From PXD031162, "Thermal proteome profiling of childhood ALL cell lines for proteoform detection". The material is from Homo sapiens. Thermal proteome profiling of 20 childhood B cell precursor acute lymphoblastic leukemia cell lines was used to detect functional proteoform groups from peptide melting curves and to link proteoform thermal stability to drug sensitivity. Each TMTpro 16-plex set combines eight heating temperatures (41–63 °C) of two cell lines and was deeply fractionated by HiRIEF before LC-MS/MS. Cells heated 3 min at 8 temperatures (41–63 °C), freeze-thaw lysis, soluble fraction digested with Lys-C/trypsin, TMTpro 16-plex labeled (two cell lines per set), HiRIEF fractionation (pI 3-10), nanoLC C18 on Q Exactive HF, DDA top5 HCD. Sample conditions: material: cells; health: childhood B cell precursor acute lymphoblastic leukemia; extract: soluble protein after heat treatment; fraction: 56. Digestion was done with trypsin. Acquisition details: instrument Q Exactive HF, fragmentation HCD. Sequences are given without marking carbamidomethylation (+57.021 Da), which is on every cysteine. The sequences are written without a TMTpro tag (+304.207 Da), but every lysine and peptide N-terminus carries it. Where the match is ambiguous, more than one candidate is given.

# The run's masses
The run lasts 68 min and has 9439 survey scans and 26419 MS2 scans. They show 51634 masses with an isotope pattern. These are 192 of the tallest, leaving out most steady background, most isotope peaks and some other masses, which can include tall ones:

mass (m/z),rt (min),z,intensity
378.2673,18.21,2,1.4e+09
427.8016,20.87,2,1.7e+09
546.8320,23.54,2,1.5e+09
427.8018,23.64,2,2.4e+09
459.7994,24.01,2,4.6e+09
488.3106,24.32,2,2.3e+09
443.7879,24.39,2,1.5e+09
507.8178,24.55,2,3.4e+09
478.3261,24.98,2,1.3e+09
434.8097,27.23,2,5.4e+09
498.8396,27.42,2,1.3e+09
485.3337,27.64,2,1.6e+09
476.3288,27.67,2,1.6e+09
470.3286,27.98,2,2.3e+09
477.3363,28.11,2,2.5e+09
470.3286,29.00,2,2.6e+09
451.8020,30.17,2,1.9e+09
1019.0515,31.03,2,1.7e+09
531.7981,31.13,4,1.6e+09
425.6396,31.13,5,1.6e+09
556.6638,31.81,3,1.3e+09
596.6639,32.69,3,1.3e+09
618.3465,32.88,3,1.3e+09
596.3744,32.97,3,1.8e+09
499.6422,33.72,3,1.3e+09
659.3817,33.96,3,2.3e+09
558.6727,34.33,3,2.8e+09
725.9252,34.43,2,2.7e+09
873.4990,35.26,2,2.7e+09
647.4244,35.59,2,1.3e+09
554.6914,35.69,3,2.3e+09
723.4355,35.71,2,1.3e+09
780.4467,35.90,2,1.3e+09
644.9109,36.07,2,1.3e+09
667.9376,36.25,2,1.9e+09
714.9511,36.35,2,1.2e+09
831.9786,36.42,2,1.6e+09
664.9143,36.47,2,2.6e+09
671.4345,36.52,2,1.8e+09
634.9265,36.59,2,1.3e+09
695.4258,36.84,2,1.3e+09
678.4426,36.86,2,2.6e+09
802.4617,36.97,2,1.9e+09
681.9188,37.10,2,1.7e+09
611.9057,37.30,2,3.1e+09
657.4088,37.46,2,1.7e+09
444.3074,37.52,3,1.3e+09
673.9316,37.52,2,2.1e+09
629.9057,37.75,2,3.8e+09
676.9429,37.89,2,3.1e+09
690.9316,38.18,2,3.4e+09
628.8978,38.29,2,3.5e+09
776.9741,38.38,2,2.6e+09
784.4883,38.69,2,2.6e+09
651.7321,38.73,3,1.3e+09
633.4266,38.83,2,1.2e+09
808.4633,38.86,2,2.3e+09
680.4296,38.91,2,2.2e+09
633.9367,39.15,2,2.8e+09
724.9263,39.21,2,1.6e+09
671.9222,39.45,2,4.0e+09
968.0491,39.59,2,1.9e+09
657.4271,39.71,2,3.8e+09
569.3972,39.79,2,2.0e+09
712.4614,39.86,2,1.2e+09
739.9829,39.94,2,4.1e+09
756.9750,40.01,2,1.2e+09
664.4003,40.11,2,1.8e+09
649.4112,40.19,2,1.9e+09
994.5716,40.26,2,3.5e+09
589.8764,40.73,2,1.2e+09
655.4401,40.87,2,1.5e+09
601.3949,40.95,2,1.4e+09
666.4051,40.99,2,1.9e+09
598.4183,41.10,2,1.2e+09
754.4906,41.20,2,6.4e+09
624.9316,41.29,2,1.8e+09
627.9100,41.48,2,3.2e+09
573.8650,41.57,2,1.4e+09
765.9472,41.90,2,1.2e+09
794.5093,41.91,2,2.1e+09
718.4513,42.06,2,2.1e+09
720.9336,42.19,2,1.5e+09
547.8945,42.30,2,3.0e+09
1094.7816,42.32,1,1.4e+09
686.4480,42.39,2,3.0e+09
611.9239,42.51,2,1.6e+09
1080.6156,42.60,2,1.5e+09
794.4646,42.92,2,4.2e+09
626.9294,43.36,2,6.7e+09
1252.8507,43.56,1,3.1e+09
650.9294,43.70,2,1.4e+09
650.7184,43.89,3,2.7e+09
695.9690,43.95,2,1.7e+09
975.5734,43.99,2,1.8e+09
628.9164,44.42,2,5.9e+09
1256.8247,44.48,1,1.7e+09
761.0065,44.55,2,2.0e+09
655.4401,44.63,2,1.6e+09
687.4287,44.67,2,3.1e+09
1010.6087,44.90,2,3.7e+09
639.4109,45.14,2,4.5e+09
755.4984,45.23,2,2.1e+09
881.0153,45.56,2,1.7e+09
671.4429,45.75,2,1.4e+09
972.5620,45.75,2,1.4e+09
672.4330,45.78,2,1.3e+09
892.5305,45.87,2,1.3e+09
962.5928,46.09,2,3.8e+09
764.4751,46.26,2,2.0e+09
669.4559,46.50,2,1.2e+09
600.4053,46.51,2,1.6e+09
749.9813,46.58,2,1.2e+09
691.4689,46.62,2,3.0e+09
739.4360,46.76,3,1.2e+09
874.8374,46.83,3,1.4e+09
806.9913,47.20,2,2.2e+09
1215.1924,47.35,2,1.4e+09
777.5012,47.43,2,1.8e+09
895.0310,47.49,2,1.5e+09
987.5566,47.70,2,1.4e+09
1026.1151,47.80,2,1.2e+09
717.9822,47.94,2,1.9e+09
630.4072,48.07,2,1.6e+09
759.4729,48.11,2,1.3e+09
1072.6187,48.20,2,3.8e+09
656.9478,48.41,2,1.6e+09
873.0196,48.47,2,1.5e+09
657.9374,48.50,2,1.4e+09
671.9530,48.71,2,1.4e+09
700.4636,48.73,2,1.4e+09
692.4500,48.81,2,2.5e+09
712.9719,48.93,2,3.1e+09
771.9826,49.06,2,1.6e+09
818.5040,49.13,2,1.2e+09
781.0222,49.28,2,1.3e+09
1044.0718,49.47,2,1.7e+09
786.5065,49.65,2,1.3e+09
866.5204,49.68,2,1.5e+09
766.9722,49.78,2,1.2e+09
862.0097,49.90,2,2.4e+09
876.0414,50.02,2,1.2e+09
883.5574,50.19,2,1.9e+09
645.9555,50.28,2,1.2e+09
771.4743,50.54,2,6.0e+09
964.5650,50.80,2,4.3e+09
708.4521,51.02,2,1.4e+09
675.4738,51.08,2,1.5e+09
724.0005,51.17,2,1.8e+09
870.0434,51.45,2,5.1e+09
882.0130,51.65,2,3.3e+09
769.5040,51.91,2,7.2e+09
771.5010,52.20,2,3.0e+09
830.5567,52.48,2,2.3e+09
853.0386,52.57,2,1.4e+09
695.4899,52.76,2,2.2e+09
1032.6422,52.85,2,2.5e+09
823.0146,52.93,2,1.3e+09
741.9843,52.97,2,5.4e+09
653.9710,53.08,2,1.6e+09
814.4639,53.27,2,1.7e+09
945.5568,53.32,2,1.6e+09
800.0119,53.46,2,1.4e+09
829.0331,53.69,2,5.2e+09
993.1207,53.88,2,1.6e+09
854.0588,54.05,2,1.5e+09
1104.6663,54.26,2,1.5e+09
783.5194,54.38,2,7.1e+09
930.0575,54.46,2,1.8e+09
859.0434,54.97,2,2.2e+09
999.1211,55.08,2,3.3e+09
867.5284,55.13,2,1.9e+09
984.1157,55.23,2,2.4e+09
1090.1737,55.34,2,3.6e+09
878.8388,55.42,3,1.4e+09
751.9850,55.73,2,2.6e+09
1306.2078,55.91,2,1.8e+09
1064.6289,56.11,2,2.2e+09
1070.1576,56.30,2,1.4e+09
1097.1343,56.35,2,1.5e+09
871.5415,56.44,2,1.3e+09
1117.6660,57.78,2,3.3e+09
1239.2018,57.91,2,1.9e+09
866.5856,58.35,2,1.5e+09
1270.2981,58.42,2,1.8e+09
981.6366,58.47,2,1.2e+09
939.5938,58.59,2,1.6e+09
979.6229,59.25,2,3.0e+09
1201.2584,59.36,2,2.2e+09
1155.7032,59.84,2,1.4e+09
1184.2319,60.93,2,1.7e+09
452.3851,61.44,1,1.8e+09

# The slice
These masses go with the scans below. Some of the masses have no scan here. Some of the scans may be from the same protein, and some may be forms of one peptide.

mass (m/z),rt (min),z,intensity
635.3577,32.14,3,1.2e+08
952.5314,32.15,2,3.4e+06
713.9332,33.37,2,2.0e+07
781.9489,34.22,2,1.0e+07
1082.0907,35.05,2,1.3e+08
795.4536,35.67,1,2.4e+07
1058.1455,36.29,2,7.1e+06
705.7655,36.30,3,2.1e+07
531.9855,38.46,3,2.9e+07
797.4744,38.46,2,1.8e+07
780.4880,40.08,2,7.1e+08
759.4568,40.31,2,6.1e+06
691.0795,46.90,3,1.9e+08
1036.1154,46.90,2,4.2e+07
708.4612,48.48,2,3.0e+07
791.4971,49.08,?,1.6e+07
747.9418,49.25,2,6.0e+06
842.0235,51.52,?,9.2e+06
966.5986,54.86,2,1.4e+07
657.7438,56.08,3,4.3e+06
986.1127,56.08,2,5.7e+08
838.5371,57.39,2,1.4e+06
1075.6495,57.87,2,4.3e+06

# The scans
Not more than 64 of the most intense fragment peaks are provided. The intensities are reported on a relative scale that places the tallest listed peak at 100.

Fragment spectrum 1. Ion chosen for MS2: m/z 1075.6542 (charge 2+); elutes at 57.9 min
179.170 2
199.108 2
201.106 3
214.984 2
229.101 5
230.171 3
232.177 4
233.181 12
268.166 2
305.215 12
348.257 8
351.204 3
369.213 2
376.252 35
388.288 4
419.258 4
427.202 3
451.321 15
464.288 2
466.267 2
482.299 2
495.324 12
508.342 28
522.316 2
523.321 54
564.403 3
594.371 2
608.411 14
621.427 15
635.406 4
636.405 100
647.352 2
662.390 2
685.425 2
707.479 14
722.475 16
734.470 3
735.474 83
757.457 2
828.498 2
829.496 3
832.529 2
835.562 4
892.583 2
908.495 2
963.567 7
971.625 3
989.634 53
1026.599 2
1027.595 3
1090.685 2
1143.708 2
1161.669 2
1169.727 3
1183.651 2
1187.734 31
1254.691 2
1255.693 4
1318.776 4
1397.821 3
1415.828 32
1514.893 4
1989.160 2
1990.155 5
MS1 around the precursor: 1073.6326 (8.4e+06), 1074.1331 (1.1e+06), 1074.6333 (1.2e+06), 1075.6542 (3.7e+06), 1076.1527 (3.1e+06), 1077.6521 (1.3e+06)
Suggested sequence: AFLVPMPTPGLTLGK
Reliability: secure
Source protein: Short-chain specific acyl-CoA dehydrogenase, mitochondrial (ACADS, P16219)
Explained peaks:
- y1 +K, 451.321
- y2 +G, 508.342
- y3 +L, 621.427
- y4 +T, 722.475
- y5 +L, 835.562
- y6 +G, 892.583
- y7 +P, 989.634
- y7²⁺, 495.324
- y8 +T, 1090.685
- y9 +P, 1187.734
- y9²⁺, 594.371
- y10 +M, 1318.776
- y11 +P, 1415.828
- y12 +V, 1514.893
- b1 +A, 376.252
- b2 +F, 523.321
- b3 +L, 636.405
- b4 +V, 735.474
- b5 +P, 832.529
- b6 +M, 963.567
- b8 +PT, 1161.669
- y7-H2O, 971.625
- y9-H2O, 1169.727
- y11-H2O, 1397.821
- a1, 348.257
- a3, 608.411
- a4, 707.479
- internal PT, 199.108
- internal PM-CO, 201.106
- internal PM, 229.101
- internal PGL, 268.166
- internal TPGL, 369.213
- internal PMPT, 427.202
- internal PTPGL, 466.267
- internal PGLTL, 482.299
- cleaved tag, 305.215

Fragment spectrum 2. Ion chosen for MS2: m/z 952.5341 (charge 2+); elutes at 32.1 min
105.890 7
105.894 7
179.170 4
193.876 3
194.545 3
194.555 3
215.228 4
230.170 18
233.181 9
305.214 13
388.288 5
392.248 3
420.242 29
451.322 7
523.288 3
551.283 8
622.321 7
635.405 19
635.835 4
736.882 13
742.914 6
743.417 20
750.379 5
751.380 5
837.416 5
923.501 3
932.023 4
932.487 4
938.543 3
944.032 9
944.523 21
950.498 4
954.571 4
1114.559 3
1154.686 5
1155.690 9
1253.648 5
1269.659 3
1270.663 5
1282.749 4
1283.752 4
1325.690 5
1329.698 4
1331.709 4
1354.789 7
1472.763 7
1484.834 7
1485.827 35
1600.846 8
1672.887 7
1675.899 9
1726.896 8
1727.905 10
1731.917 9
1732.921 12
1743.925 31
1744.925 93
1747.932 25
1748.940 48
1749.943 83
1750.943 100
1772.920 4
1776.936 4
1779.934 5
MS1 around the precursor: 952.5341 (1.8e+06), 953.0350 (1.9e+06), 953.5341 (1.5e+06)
Suggested sequence: DMAQSIYRPSK
Reliability: secure
Source protein: SNW domain-containing protein 1 (SNW1, Q13573)
Explained peaks:
- y1 +K, 451.322
- y3 +PS, 635.405
- y5 +YR, 954.571
- y7 +SI, 1154.686
- y8 +Q, 1282.749
- y10 +MA, 1484.834
- y10²⁺, 742.914
- b1 +D, 420.242
- b2 +M, 551.283
- b3 +A, 622.321
- b4 +Q, 750.379
- b5 +S, 837.416
- b6 +I, 950.498
- b8 +YR, 1269.659
- b6-H2O, 932.487
- a1, 392.248
- a2, 523.288
- cleaved tag, 305.214
- y8 M+1, 1283.752

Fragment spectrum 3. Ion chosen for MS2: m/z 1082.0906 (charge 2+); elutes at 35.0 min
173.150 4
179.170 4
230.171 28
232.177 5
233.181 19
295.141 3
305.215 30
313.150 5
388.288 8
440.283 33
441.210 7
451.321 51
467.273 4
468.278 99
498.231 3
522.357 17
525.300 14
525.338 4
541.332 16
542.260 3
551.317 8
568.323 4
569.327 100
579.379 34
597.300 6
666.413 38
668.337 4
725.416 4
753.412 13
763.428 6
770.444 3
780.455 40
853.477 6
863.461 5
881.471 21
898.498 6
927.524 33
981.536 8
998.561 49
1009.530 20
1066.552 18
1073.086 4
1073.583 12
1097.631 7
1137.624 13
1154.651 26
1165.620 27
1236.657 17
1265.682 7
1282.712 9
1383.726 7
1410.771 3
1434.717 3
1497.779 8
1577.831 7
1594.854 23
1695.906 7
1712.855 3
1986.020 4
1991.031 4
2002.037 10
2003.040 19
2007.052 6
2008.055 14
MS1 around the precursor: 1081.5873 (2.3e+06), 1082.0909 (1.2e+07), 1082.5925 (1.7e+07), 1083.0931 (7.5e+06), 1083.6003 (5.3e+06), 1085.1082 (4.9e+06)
Suggested sequence: YTPSQQGVAFNSGAK
Reliability: secure
Source protein: SNW domain-containing protein 1 (SNW1, Q13573)
Explained peaks:
- y1 +K, 451.321
- y2 +A, 522.357
- y3 +G, 579.379
- y4 +S, 666.413
- y5 +N, 780.455
- y6 +F, 927.524
- y7 +A, 998.561
- y8 +V, 1097.631
- y9 +G, 1154.651
- y10 +Q, 1282.712
- y11 +Q, 1410.771
- y13 +PS, 1594.854
- y14 +T, 1695.906
- b1 +Y, 468.278
- b2 +T, 569.327
- b4 +PS, 753.412
- b5 +Q, 881.471
- b6 +Q, 1009.530
- b7 +G, 1066.552
- b8 +V, 1165.620
- b9 +A, 1236.657
- b10 +F, 1383.726
- b11 +N, 1497.779
- b14 +SGA, 1712.855
- y5-NH3, 763.428
- y7-NH3, 981.536
- y9-NH3, 1137.624
- y10-NH3, 1265.682
- y13-NH3, 1577.831
- b2-H2O, 551.317
- b5-H2O, 863.461
- a1, 440.283
- a2, 541.332
- a4, 725.416
- a5, 853.477
- prec-H2O²⁺, 1073.086
- prec-NH3²⁺, 1073.583
- internal PSQ-H2O, 295.141
- internal PSQ, 313.150
- internal PSQQ, 441.210
- internal PSQQG, 498.231
- internal PSQQGV, 597.300
- cleaved tag, 305.215

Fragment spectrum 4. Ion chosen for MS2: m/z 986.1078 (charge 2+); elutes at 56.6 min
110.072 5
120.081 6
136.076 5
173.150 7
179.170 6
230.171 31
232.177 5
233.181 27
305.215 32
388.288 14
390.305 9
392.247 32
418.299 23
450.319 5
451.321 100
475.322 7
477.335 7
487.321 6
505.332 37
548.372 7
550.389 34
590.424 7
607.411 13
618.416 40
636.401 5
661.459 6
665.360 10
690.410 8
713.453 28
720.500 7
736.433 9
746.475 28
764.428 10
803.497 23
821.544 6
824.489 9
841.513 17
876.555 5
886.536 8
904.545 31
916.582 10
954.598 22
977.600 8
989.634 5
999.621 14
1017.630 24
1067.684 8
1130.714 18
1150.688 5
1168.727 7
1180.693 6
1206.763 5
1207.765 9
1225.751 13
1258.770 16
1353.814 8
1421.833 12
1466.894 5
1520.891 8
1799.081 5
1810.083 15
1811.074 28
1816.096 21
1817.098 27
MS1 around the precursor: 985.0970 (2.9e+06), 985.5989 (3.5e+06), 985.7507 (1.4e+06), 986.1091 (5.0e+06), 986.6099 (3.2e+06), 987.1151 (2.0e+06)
Suggested sequence: SLLQGTILQYVK
Reliability: secure
Source protein: Cytoplasmic FMR1-interacting protein 2 (CYFIP2, Q96F07) (or a close relative)
Explained peaks:
- y1 +K, 451.321
- y2 +V, 550.389
- y3 +Y, 713.453
- y4 +Q, 841.513
- y5 +L, 954.598
- y6 +I, 1067.684
- y7 +T, 1168.727
- y8 +G, 1225.751
- y9 +Q, 1353.814
- y10 +L, 1466.894
- b1 +S, 392.247
- b2 +L, 505.332
- b3 +L, 618.416
- b4 +Q, 746.475
- b5 +G, 803.497
- b6 +T, 904.545
- b7 +I, 1017.630
- b8 +L, 1130.714
- b9 +Q, 1258.770
- b10 +Y, 1421.833
- y4-NH3, 824.489
- b2-H2O, 487.321
- b6-H2O, 886.536
- b7-H2O, 999.621
- a2, 477.335
- a3, 590.424
- a6, 876.555
- a7, 989.634
- prec-NH3²⁺, 977.600
- Y immonium, 136.076
- cleaved tag, 305.215

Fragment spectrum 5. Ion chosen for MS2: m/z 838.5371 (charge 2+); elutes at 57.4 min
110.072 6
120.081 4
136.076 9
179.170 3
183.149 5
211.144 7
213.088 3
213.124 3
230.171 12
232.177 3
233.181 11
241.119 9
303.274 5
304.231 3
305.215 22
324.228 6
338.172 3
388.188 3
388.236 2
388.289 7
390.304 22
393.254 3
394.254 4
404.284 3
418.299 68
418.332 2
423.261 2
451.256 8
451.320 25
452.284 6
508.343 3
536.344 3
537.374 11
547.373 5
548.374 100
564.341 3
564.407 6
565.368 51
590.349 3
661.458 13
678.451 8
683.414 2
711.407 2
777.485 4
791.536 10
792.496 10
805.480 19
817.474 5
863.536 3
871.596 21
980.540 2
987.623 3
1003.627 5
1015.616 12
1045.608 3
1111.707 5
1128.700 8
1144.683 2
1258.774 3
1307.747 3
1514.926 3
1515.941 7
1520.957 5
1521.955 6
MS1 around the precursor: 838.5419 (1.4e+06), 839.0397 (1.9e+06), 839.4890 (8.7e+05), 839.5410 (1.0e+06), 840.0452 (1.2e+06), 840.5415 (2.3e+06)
Suggested sequence: LFPE[+14.0157]PLLPK
Reliability: probable
Source protein: [F-actin]-monooxygenase MICAL3 (MICAL3, Q7RTP6)
Explained peaks:
- y1 +K, 451.320
- y2 +P, 548.374
- y3 +L, 661.458
- y5 +PL, 871.596
- y7 +PE[+14.0157], 1111.707
- y8 +F, 1258.774
- b1 +L, 418.299
- b2 +F, 565.368
- b4 +PE[+14.0157], 805.480
- b6 +PL, 1015.616
- b7 +L, 1128.700
- a1, 390.304
- a2, 537.374
- a4, 777.485
- a6, 987.623
- internal PL-CO, 183.149
- internal PL, 211.144
- internal PE[+14.0157]-CO, 213.124
- internal PE[+14.0157], 241.119
- internal PLL, 324.228
- internal PE[+14.0157]P, 338.172
- internal FPE[+14.0157], 388.188
- internal PE[+14.0157]PL, 451.256
- internal PE[+14.0157]PLL, 564.341
- F immonium, 120.081
- cleaved tag, 305.215

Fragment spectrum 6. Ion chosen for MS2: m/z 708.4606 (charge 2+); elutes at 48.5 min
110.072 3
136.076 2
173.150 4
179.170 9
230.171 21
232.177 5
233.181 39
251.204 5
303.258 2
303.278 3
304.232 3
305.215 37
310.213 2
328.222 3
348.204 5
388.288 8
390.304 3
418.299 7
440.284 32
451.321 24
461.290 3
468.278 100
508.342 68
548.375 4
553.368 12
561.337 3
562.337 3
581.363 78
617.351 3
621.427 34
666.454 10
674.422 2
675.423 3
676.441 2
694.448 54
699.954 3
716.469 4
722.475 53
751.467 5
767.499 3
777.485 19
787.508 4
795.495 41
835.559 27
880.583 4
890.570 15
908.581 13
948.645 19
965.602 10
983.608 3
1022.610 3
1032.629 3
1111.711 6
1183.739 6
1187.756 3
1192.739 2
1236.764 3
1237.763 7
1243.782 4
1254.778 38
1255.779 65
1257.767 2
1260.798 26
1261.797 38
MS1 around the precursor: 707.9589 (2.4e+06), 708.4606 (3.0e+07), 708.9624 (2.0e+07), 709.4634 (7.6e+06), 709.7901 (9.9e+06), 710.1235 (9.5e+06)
Suggested sequence: YLITLGK
Reliability: uncertain
Other candidates: YLLTLGK, uncertain
These differ only by I and L, which have the same mass.
Source protein: Cytoplasmic FMR1-interacting protein 2 (CYFIP2, Q96F07) (or a close relative)
Explained peaks, taking the likeliest candidate:
- y1 +K, 451.321
- y2 +G, 508.342
- y3 +L, 621.427
- y4 +T, 722.475
- y5 +I, 835.559
- y6 +L, 948.645
- b1 +Y, 468.278
- b2 +L, 581.363
- b3 +I, 694.448
- b4 +T, 795.495
- b5 +L, 908.581
- b6 +G, 965.602
- b3-H2O, 676.441
- b4-H2O, 777.485
- b5-H2O, 890.570
- a1, 440.284
- a2, 553.368
- a3, 666.454
- a4, 767.499
- a5, 880.583
- prec-NH3²⁺, 699.954
- internal LIT-H2O, 310.213
- internal LIT, 328.222
- Y immonium, 136.076
- cleaved tag, 305.215

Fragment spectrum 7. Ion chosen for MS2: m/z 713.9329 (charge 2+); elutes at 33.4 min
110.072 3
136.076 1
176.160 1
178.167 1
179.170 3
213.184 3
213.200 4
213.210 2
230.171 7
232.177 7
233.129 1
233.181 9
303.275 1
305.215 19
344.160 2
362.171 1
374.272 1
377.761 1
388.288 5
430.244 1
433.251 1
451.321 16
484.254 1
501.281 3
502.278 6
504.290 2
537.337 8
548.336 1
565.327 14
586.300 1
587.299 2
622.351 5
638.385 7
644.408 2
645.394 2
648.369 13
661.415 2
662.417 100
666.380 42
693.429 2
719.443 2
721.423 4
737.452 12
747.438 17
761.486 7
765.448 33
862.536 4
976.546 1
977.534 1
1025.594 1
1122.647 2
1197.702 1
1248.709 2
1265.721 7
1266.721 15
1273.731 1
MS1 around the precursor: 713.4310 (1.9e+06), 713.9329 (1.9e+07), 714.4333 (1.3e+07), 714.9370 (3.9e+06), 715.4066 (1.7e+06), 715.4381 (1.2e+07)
Suggested sequence: PYTVPNK
Reliability: secure
Source protein: Proteasome subunit beta type-7 (PSMB7, Q99436)
Explained peaks:
- y1 +K, 451.321
- y3 +PN, 662.417
- y4 +V, 761.486
- y5 +T, 862.536
- y6 +Y, 1025.594
- b2 +PY, 565.327
- b3 +T, 666.380
- b4 +V, 765.448
- b6 +PN, 976.546
- y2-NH3, 548.336
- y3-H2O, 644.408
- y3-NH3, 645.394
- b3-H2O, 648.369
- b4-H2O, 747.438
- a1, 374.272
- a2, 537.337
- a3, 638.385
- a4, 737.452
- Y immonium, 136.076
- cleaved tag, 305.215

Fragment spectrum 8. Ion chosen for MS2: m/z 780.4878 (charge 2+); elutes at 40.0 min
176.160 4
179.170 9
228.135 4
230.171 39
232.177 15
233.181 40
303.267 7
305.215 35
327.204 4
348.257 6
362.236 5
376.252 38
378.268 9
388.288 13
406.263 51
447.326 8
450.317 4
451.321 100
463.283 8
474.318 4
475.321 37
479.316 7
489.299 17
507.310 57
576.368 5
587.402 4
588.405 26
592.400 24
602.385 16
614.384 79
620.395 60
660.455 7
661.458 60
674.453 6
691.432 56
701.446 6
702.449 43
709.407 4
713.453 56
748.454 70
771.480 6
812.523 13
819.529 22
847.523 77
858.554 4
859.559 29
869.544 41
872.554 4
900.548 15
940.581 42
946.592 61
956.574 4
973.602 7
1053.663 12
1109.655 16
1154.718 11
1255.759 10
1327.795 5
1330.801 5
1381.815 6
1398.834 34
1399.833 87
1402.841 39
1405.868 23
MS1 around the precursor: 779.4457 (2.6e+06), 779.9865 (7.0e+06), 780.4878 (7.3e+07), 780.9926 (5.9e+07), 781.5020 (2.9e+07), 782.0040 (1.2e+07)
Suggested sequence: TTIAGVVYK
Reliability: secure
Source protein: Proteasome subunit beta type-7 (PSMB7, Q99436)
Explained peaks:
- y1 +K, 451.321
- y2 +Y, 614.384
- y3 +V, 713.453
- y4 +V, 812.523
- y5 +G, 869.544
- y6 +A, 940.581
- y7 +I, 1053.663
- y8 +T, 1154.718
- b1 +T, 406.263
- b2 +T, 507.310
- b3 +I, 620.395
- b4 +A, 691.432
- b5 +G, 748.454
- b6 +V, 847.523
- b7 +V, 946.592
- b8 +Y, 1109.655
- b2-H2O, 489.299
- b3-H2O, 602.385
- a1, 378.268
- a2, 479.316
- a3, 592.400
- a6, 819.529
- prec-H2O²⁺, 771.480
- internal AGV, 228.135
- internal AGVV, 327.204
- cleaved tag, 305.215

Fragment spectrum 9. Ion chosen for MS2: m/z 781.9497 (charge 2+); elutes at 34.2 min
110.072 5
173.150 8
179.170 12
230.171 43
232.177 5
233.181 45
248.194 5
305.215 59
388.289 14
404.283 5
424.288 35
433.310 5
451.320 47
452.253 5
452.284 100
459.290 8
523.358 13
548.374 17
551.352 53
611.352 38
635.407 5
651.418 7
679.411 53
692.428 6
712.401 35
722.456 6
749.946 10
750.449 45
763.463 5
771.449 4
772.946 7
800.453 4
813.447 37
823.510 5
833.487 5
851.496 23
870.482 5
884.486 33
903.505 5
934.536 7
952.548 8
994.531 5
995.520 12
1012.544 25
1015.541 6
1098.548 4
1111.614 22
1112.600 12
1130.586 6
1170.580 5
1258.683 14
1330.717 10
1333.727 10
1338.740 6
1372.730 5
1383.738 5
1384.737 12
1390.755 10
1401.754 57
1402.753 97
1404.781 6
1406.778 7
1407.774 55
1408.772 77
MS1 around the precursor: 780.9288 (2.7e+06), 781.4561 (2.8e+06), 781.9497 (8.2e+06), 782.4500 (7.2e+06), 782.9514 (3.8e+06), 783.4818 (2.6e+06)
Suggested sequence: FVQATTCK
Reliability: secure
Source protein: [F-actin]-monooxygenase MICAL3 (MICAL3, Q7RTP6)
Explained peaks:
- y1 +K, 451.320
- y2 +C, 611.352
- y3 +T, 712.401
- y4 +T, 813.447
- y5 +A, 884.486
- y6 +Q, 1012.544
- y7 +V, 1111.614
- b1 +F, 452.284
- b2 +V, 551.352
- b3 +Q, 679.411
- b4 +A, 750.449
- b5 +T, 851.496
- b6 +T, 952.548
- y1-H2O, 433.310
- y6-H2O, 994.531
- y6-NH3, 995.520
- b5-H2O, 833.487
- b6-H2O, 934.536
- a1, 424.288
- a2, 523.358
- a3, 651.418
- a4, 722.456
- prec-H2O²⁺, 772.946
- cleaved tag, 305.215

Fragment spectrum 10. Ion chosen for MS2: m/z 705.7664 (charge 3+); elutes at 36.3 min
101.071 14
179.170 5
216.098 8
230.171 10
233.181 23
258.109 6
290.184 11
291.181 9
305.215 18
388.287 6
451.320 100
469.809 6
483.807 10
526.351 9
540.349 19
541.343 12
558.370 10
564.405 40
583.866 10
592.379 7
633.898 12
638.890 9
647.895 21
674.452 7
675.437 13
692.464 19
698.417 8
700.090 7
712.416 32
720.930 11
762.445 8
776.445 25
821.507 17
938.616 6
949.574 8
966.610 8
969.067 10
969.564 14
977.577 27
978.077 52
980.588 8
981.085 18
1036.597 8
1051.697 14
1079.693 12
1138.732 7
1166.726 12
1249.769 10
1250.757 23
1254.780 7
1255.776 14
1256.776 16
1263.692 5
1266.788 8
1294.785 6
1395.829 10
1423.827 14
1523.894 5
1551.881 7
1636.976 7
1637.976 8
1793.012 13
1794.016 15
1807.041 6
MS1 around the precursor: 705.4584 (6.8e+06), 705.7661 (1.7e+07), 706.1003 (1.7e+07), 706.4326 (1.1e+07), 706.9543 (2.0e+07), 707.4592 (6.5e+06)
Suggested sequence: PRPPTLLSQEQIK
Reliability: secure
Source protein: Eukaryotic translation initiation factor 3 subunit B (EIF3B, P55884)
Explained peaks:
- y1 +K, 451.320
- y2 +I, 564.405
- y3 +Q, 692.464
- y4 +E, 821.507
- y5 +Q, 949.574
- y6 +S, 1036.597
- b2 +PR, 558.370
- b6, 966.610
- b6²⁺, 483.807
- b7 +L, 1079.693
- b7²⁺, 540.349
- b8 +S, 1166.726
- b8²⁺, 583.866
- b9 +Q, 1294.785
- b9²⁺, 647.895
- b10 +E, 1423.827
- b10²⁺, 712.416
- b11 +Q, 1551.881
- b11²⁺, 776.445
- y3-H2O, 674.452
- y3-NH3, 675.437
- b2-NH3, 541.343
- b9-H2O²⁺, 638.890
- a6, 938.616
- a7, 1051.697
- a8, 1138.732
- a9, 1266.788
- a10, 1395.829
- a11, 1523.894
- prec-NH3³⁺, 700.090
- internal SQ, 216.098
- internal QE, 258.109
- Q immonium, 101.071
- cleaved tag, 305.215

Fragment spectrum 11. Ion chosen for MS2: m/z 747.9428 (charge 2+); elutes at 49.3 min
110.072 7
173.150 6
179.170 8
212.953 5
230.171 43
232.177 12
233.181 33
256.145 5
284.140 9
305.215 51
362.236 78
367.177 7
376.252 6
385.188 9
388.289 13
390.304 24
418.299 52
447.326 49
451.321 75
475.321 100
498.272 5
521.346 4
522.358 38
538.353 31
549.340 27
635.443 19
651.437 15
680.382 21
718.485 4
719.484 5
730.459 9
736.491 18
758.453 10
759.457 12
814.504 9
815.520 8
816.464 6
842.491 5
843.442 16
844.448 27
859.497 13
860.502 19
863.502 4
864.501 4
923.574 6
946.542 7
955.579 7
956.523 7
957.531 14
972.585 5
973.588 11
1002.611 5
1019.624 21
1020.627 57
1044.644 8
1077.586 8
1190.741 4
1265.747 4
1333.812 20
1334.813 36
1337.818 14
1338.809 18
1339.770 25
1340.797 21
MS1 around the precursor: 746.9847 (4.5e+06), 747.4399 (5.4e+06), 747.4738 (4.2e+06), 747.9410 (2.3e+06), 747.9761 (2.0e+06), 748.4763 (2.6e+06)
Suggested sequence: unassigned
Part of the spectrum fits: GLPWTLAK, charge 2, m/z 747.47; its peaks: y1 451.321, b2 475.321, y2 522.358, y3 635.443, y4 736.491, b4 758.453, b5 859.497, b6 972.585, y6 1019.624

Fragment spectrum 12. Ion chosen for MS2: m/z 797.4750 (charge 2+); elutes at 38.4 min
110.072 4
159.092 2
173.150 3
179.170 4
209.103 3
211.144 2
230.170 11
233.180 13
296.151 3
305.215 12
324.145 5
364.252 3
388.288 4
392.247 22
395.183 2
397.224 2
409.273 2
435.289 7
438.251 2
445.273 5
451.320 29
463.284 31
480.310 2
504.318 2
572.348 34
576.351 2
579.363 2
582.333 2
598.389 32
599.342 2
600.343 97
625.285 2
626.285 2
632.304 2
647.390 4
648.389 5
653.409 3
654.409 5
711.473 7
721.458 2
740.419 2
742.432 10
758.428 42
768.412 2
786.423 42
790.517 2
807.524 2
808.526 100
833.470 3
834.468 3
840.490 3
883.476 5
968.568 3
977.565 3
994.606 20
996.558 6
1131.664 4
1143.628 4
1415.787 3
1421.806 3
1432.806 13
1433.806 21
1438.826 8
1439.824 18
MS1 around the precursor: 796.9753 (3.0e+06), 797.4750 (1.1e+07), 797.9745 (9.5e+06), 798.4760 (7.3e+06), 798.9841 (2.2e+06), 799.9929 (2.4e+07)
Suggested sequence: SAHWPIFK
Reliability: secure
Source protein: Eukaryotic translation initiation factor 3 subunit B (EIF3B, P55884)
Explained peaks:
- y1 +K, 451.320
- y2 +F, 598.389
- y3 +I, 711.473
- y4 +P, 808.526
- y5 +W, 994.606
- y6 +H, 1131.664
- b1 +S, 392.247
- b2 +A, 463.284
- b3 +H, 600.343
- b4 +W, 786.423
- b5 +P, 883.476
- b6 +I, 996.558
- b7 +F, 1143.628
- y4-H2O, 790.517
- b2-H2O, 445.273
- b3-H2O, 582.333
- b4-H2O, 768.412
- a1, 364.252
- a2, 435.289
- a3, 572.348
- a4, 758.428
- a6, 968.568
- internal AH, 209.103
- internal PI, 211.144
- internal HW-CO, 296.151
- internal HW, 324.145
- internal AHW, 395.183
- internal WPI, 397.224
- H immonium, 110.072
- W immonium, 159.092
- cleaved tag, 305.215

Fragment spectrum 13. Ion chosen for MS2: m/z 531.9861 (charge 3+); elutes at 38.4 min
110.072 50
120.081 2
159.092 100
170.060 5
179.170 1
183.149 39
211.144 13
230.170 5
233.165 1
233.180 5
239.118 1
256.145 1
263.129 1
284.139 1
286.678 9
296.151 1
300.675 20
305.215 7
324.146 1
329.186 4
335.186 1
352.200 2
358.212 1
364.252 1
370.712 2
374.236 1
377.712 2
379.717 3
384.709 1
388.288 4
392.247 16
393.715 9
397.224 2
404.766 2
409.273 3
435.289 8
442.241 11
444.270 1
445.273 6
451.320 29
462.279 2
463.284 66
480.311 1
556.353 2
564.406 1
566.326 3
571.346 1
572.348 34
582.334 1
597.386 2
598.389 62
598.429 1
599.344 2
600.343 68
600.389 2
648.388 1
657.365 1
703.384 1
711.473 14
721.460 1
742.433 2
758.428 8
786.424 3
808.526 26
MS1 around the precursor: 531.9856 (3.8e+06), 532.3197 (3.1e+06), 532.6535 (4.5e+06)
Same neutral mass as scan 12, at another charge and at about the same time. Shared peaks include scan 12's b1, b2, b3, b4, y1, y2, y3 and y4.
Suggested sequence: SAHWPIFK
Reliability: secure
Source protein: Eukaryotic translation initiation factor 3 subunit B (EIF3B, P55884)
Explained peaks:
- y1 +K, 451.320
- y2 +F, 598.389
- y3 +I, 711.473
- y4 +P, 808.526
- y4²⁺, 404.766
- b1 +S, 392.247
- b2 +A, 463.284
- b3 +H, 600.343
- b3²⁺, 300.675
- b4 +W, 786.424
- b4²⁺, 393.715
- b5²⁺ +P, 442.241
- b2-H2O, 445.273
- b3-H2O, 582.334
- b4-H2O²⁺, 384.709
- a1, 364.252
- a2, 435.289
- a3, 572.348
- a4, 758.428
- internal PI-CO, 183.149
- internal PI, 211.144
- internal WP-CO, 256.145
- internal WP, 284.139
- internal HW-CO, 296.151
- internal HW, 324.146
- internal PIF, 358.212
- internal WPI, 397.224
- H immonium, 110.072
- F immonium, 120.081
- W immonium, 159.092
- cleaved tag, 305.215

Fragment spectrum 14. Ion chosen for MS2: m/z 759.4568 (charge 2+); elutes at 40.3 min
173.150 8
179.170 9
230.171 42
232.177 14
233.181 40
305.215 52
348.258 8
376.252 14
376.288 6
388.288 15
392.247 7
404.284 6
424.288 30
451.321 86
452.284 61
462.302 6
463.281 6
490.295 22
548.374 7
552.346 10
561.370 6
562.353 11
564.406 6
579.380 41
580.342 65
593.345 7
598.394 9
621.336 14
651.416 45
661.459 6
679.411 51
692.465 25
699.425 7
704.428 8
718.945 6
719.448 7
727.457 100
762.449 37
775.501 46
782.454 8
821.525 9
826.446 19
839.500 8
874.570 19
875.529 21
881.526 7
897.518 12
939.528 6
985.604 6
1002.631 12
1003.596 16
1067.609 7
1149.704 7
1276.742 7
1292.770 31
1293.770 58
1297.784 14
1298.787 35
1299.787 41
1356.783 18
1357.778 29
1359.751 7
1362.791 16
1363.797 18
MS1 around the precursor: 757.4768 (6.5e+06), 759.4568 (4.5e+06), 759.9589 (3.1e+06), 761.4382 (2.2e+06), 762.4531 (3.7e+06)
Suggested sequence: FQVM[+15.9949]IQK
Reliability: secure
Source protein: Trafficking protein particle complex subunit 6B (TRAPPC6B, Q86SZ2)
Explained peaks:
- y1 +K, 451.321
- y2 +Q, 579.380
- y3 +I, 692.465
- y4 +M[+15.9949], 839.500
- b1 +F, 452.284
- b2 +Q, 580.342
- b3 +V, 679.411
- b4 +M[+15.9949], 826.446
- b5 +I, 939.528
- y2-H2O, 561.370
- y2-NH3, 562.353
- y4-CH4SO, 775.501
- y5-CH4SO, 874.570
- y6-CH4SO, 1002.631
- b4-CH4SO, 762.449
- b5-CH4SO, 875.529
- b6-CH4SO, 1003.596
- a1, 424.288
- a2, 552.346
- a3, 651.416
- prec-CH4SO²⁺, 727.457
- cleaved tag, 305.215

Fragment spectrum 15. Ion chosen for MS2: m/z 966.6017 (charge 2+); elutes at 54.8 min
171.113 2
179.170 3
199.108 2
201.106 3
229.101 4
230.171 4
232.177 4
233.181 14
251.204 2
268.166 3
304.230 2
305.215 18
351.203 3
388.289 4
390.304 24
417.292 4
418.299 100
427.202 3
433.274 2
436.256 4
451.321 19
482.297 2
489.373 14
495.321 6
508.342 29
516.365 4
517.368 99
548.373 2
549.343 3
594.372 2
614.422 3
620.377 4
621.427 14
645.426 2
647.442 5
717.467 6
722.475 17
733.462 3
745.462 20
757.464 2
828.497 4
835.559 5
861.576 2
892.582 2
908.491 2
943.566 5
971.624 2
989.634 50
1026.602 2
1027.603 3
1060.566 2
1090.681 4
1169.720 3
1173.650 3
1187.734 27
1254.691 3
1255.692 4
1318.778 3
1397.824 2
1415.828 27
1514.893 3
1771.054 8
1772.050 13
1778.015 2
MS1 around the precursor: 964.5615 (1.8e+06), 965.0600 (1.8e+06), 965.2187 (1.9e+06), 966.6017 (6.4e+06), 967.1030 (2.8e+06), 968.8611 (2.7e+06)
Compared with scan 1, the neutral mass is about 218.10 Da lighter. Recurring here: that scan's y7, y7²⁺, y8, y9, y9²⁺, y10, y11 and y12. Moved by the same mass: that scan's b3 to 418.299 (b1 here), b4 to 517.368 (b2 here), b5 to 614.422 (b3 here), b6 to 745.462 (b4 here), b8 to 943.566 (b6 here).
Suggested sequence: LVPMPTPGLTLGK
Reliability: secure
Source protein: Short-chain specific acyl-CoA dehydrogenase, mitochondrial (ACADS, P16219)
Explained peaks:
- y1 +K, 451.321
- y2 +G, 508.342
- y3 +L, 621.427
- y4 +T, 722.475
- y5 +L, 835.559
- y6 +G, 892.582
- y7 +P, 989.634
- y7²⁺, 495.321
- y8 +T, 1090.681
- y9 +P, 1187.734
- y9²⁺, 594.372
- y10 +M, 1318.778
- y11 +P, 1415.828
- y12 +V, 1514.893
- b1 +L, 418.299
- b2 +V, 517.368
- b3 +P, 614.422
- b4 +M, 745.462
- b6 +PT, 943.566
- y7-H2O, 971.624
- y9-H2O, 1169.720
- y11-H2O, 1397.824
- a1, 390.304
- a2, 489.373
- a4, 717.467
- internal GL, 171.113
- internal PT, 199.108
- internal PM-CO, 201.106
- internal PM, 229.101
- internal PGL, 268.166
- internal PMPT, 427.202
- internal PGLTL, 482.297
- cleaved tag, 305.215

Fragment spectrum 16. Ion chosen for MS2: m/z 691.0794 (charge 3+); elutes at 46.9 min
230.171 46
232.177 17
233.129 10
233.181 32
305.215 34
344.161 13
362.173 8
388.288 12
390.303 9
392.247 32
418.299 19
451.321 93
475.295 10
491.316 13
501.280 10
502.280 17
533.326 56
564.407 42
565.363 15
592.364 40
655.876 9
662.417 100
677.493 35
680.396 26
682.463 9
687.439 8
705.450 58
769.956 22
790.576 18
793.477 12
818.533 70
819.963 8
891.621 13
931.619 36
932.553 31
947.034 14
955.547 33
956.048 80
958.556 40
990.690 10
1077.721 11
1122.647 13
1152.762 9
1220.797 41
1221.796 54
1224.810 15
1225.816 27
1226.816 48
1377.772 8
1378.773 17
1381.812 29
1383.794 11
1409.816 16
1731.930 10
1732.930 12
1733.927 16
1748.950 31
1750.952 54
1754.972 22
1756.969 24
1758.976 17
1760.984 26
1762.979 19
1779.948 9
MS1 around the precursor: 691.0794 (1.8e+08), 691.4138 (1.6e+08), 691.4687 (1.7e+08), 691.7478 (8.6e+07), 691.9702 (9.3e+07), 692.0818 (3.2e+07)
Compared with scan 7, this peptide measures about 644.37 Da heavier. Recurring here: that scan's y1 and y3. Moved by the same mass: scan 7's b4 to 1409.816 (b9 here).
Suggested sequence: LDFLRPYTVPNK
Reliability: secure
Source protein: Proteasome subunit beta type-7 (PSMB7, Q99436)
Explained peaks:
- y1 +K, 451.321
- y2 +N, 565.363
- y3 +P, 662.417
- y7, 1122.647
- y10²⁺ +FLR, 769.956
- b1 +L, 418.299
- b2 +D, 533.326
- b3 +F, 680.396
- b4 +L, 793.477
- b5²⁺ +R, 475.295
- b8²⁺ +PYT, 655.876
- b9 +V, 1409.816
- b5-NH3, 932.553
- a1, 390.303
- a9, 1381.812
- internal PYT-H2O, 344.161
- internal PYT, 362.173
- cleaved tag, 305.215

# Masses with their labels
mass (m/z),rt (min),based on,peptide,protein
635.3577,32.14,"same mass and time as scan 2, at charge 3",DMAQSIYRPSK,SNW1
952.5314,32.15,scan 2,DMAQSIYRPSK,SNW1
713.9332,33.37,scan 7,PYTVPNK,PSMB7
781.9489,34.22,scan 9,FVQATTCK,MICAL3
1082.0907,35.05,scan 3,YTPSQQGVAFNSGAK,SNW1
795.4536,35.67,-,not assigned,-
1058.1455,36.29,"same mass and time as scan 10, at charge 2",PRPPTLLSQEQIK,EIF3B
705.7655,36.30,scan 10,PRPPTLLSQEQIK,EIF3B
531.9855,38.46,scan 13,SAHWPIFK,EIF3B
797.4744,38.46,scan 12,SAHWPIFK,EIF3B
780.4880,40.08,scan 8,TTIAGVVYK,PSMB7
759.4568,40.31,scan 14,FQVM[+15.9949]IQK,TRAPPC6B
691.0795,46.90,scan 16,LDFLRPYTVPNK,PSMB7
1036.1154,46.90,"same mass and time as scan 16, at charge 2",LDFLRPYTVPNK,PSMB7
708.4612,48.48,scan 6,YLITLGK (I or L uncertain),CYFIP2 (or a close relative)
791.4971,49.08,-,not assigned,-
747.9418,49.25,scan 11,not assigned,-
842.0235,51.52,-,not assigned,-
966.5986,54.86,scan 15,LVPMPTPGLTLGK,ACADS
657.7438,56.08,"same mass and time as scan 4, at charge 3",SLLQGTILQYVK,CYFIP2 (or a close relative)
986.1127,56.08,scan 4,SLLQGTILQYVK,CYFIP2 (or a close relative)
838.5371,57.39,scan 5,LFPE[+14.0157]PLLPK,MICAL3
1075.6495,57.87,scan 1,AFLVPMPTPGLTLGK,ACADS

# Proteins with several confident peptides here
- Scans 1 and 15: 2 peptides of Short-chain specific acyl-CoA dehydrogenase, mitochondrial (ACADS, P16219). These scans cover residues 212-226 of its 412 residues.
- Scans 2 and 3: 2 peptides of SNW domain-containing protein 1 (SNW1, Q13573). These scans cover residues 179-193 and 442-452 of its 536 residues.
- Scans 4 and 6: 2 peptides of Cytoplasmic FMR1-interacting protein 2 (CYFIP2, Q96F07). These scans cover residues 157-163 and 963-974 of its 1278 residues. Each could also come from a close relative.
- Scans 5 and 9: 2 peptides of [F-actin]-monooxygenase MICAL3 (MICAL3, Q7RTP6). These scans cover residues 19-26 and 1197-1205 of its 2002 residues.
- Scans 7, 8 and 16: 3 peptides of Proteasome subunit beta type-7 (PSMB7, Q99436). These scans cover residues 44-52 and 226-237 of its 277 residues.
- Scans 10, 12 and 13: 2 peptides of Eukaryotic translation initiation factor 3 subunit B (EIF3B, P55884). These scans cover residues 423-430 and 706-718 of its 814 residues.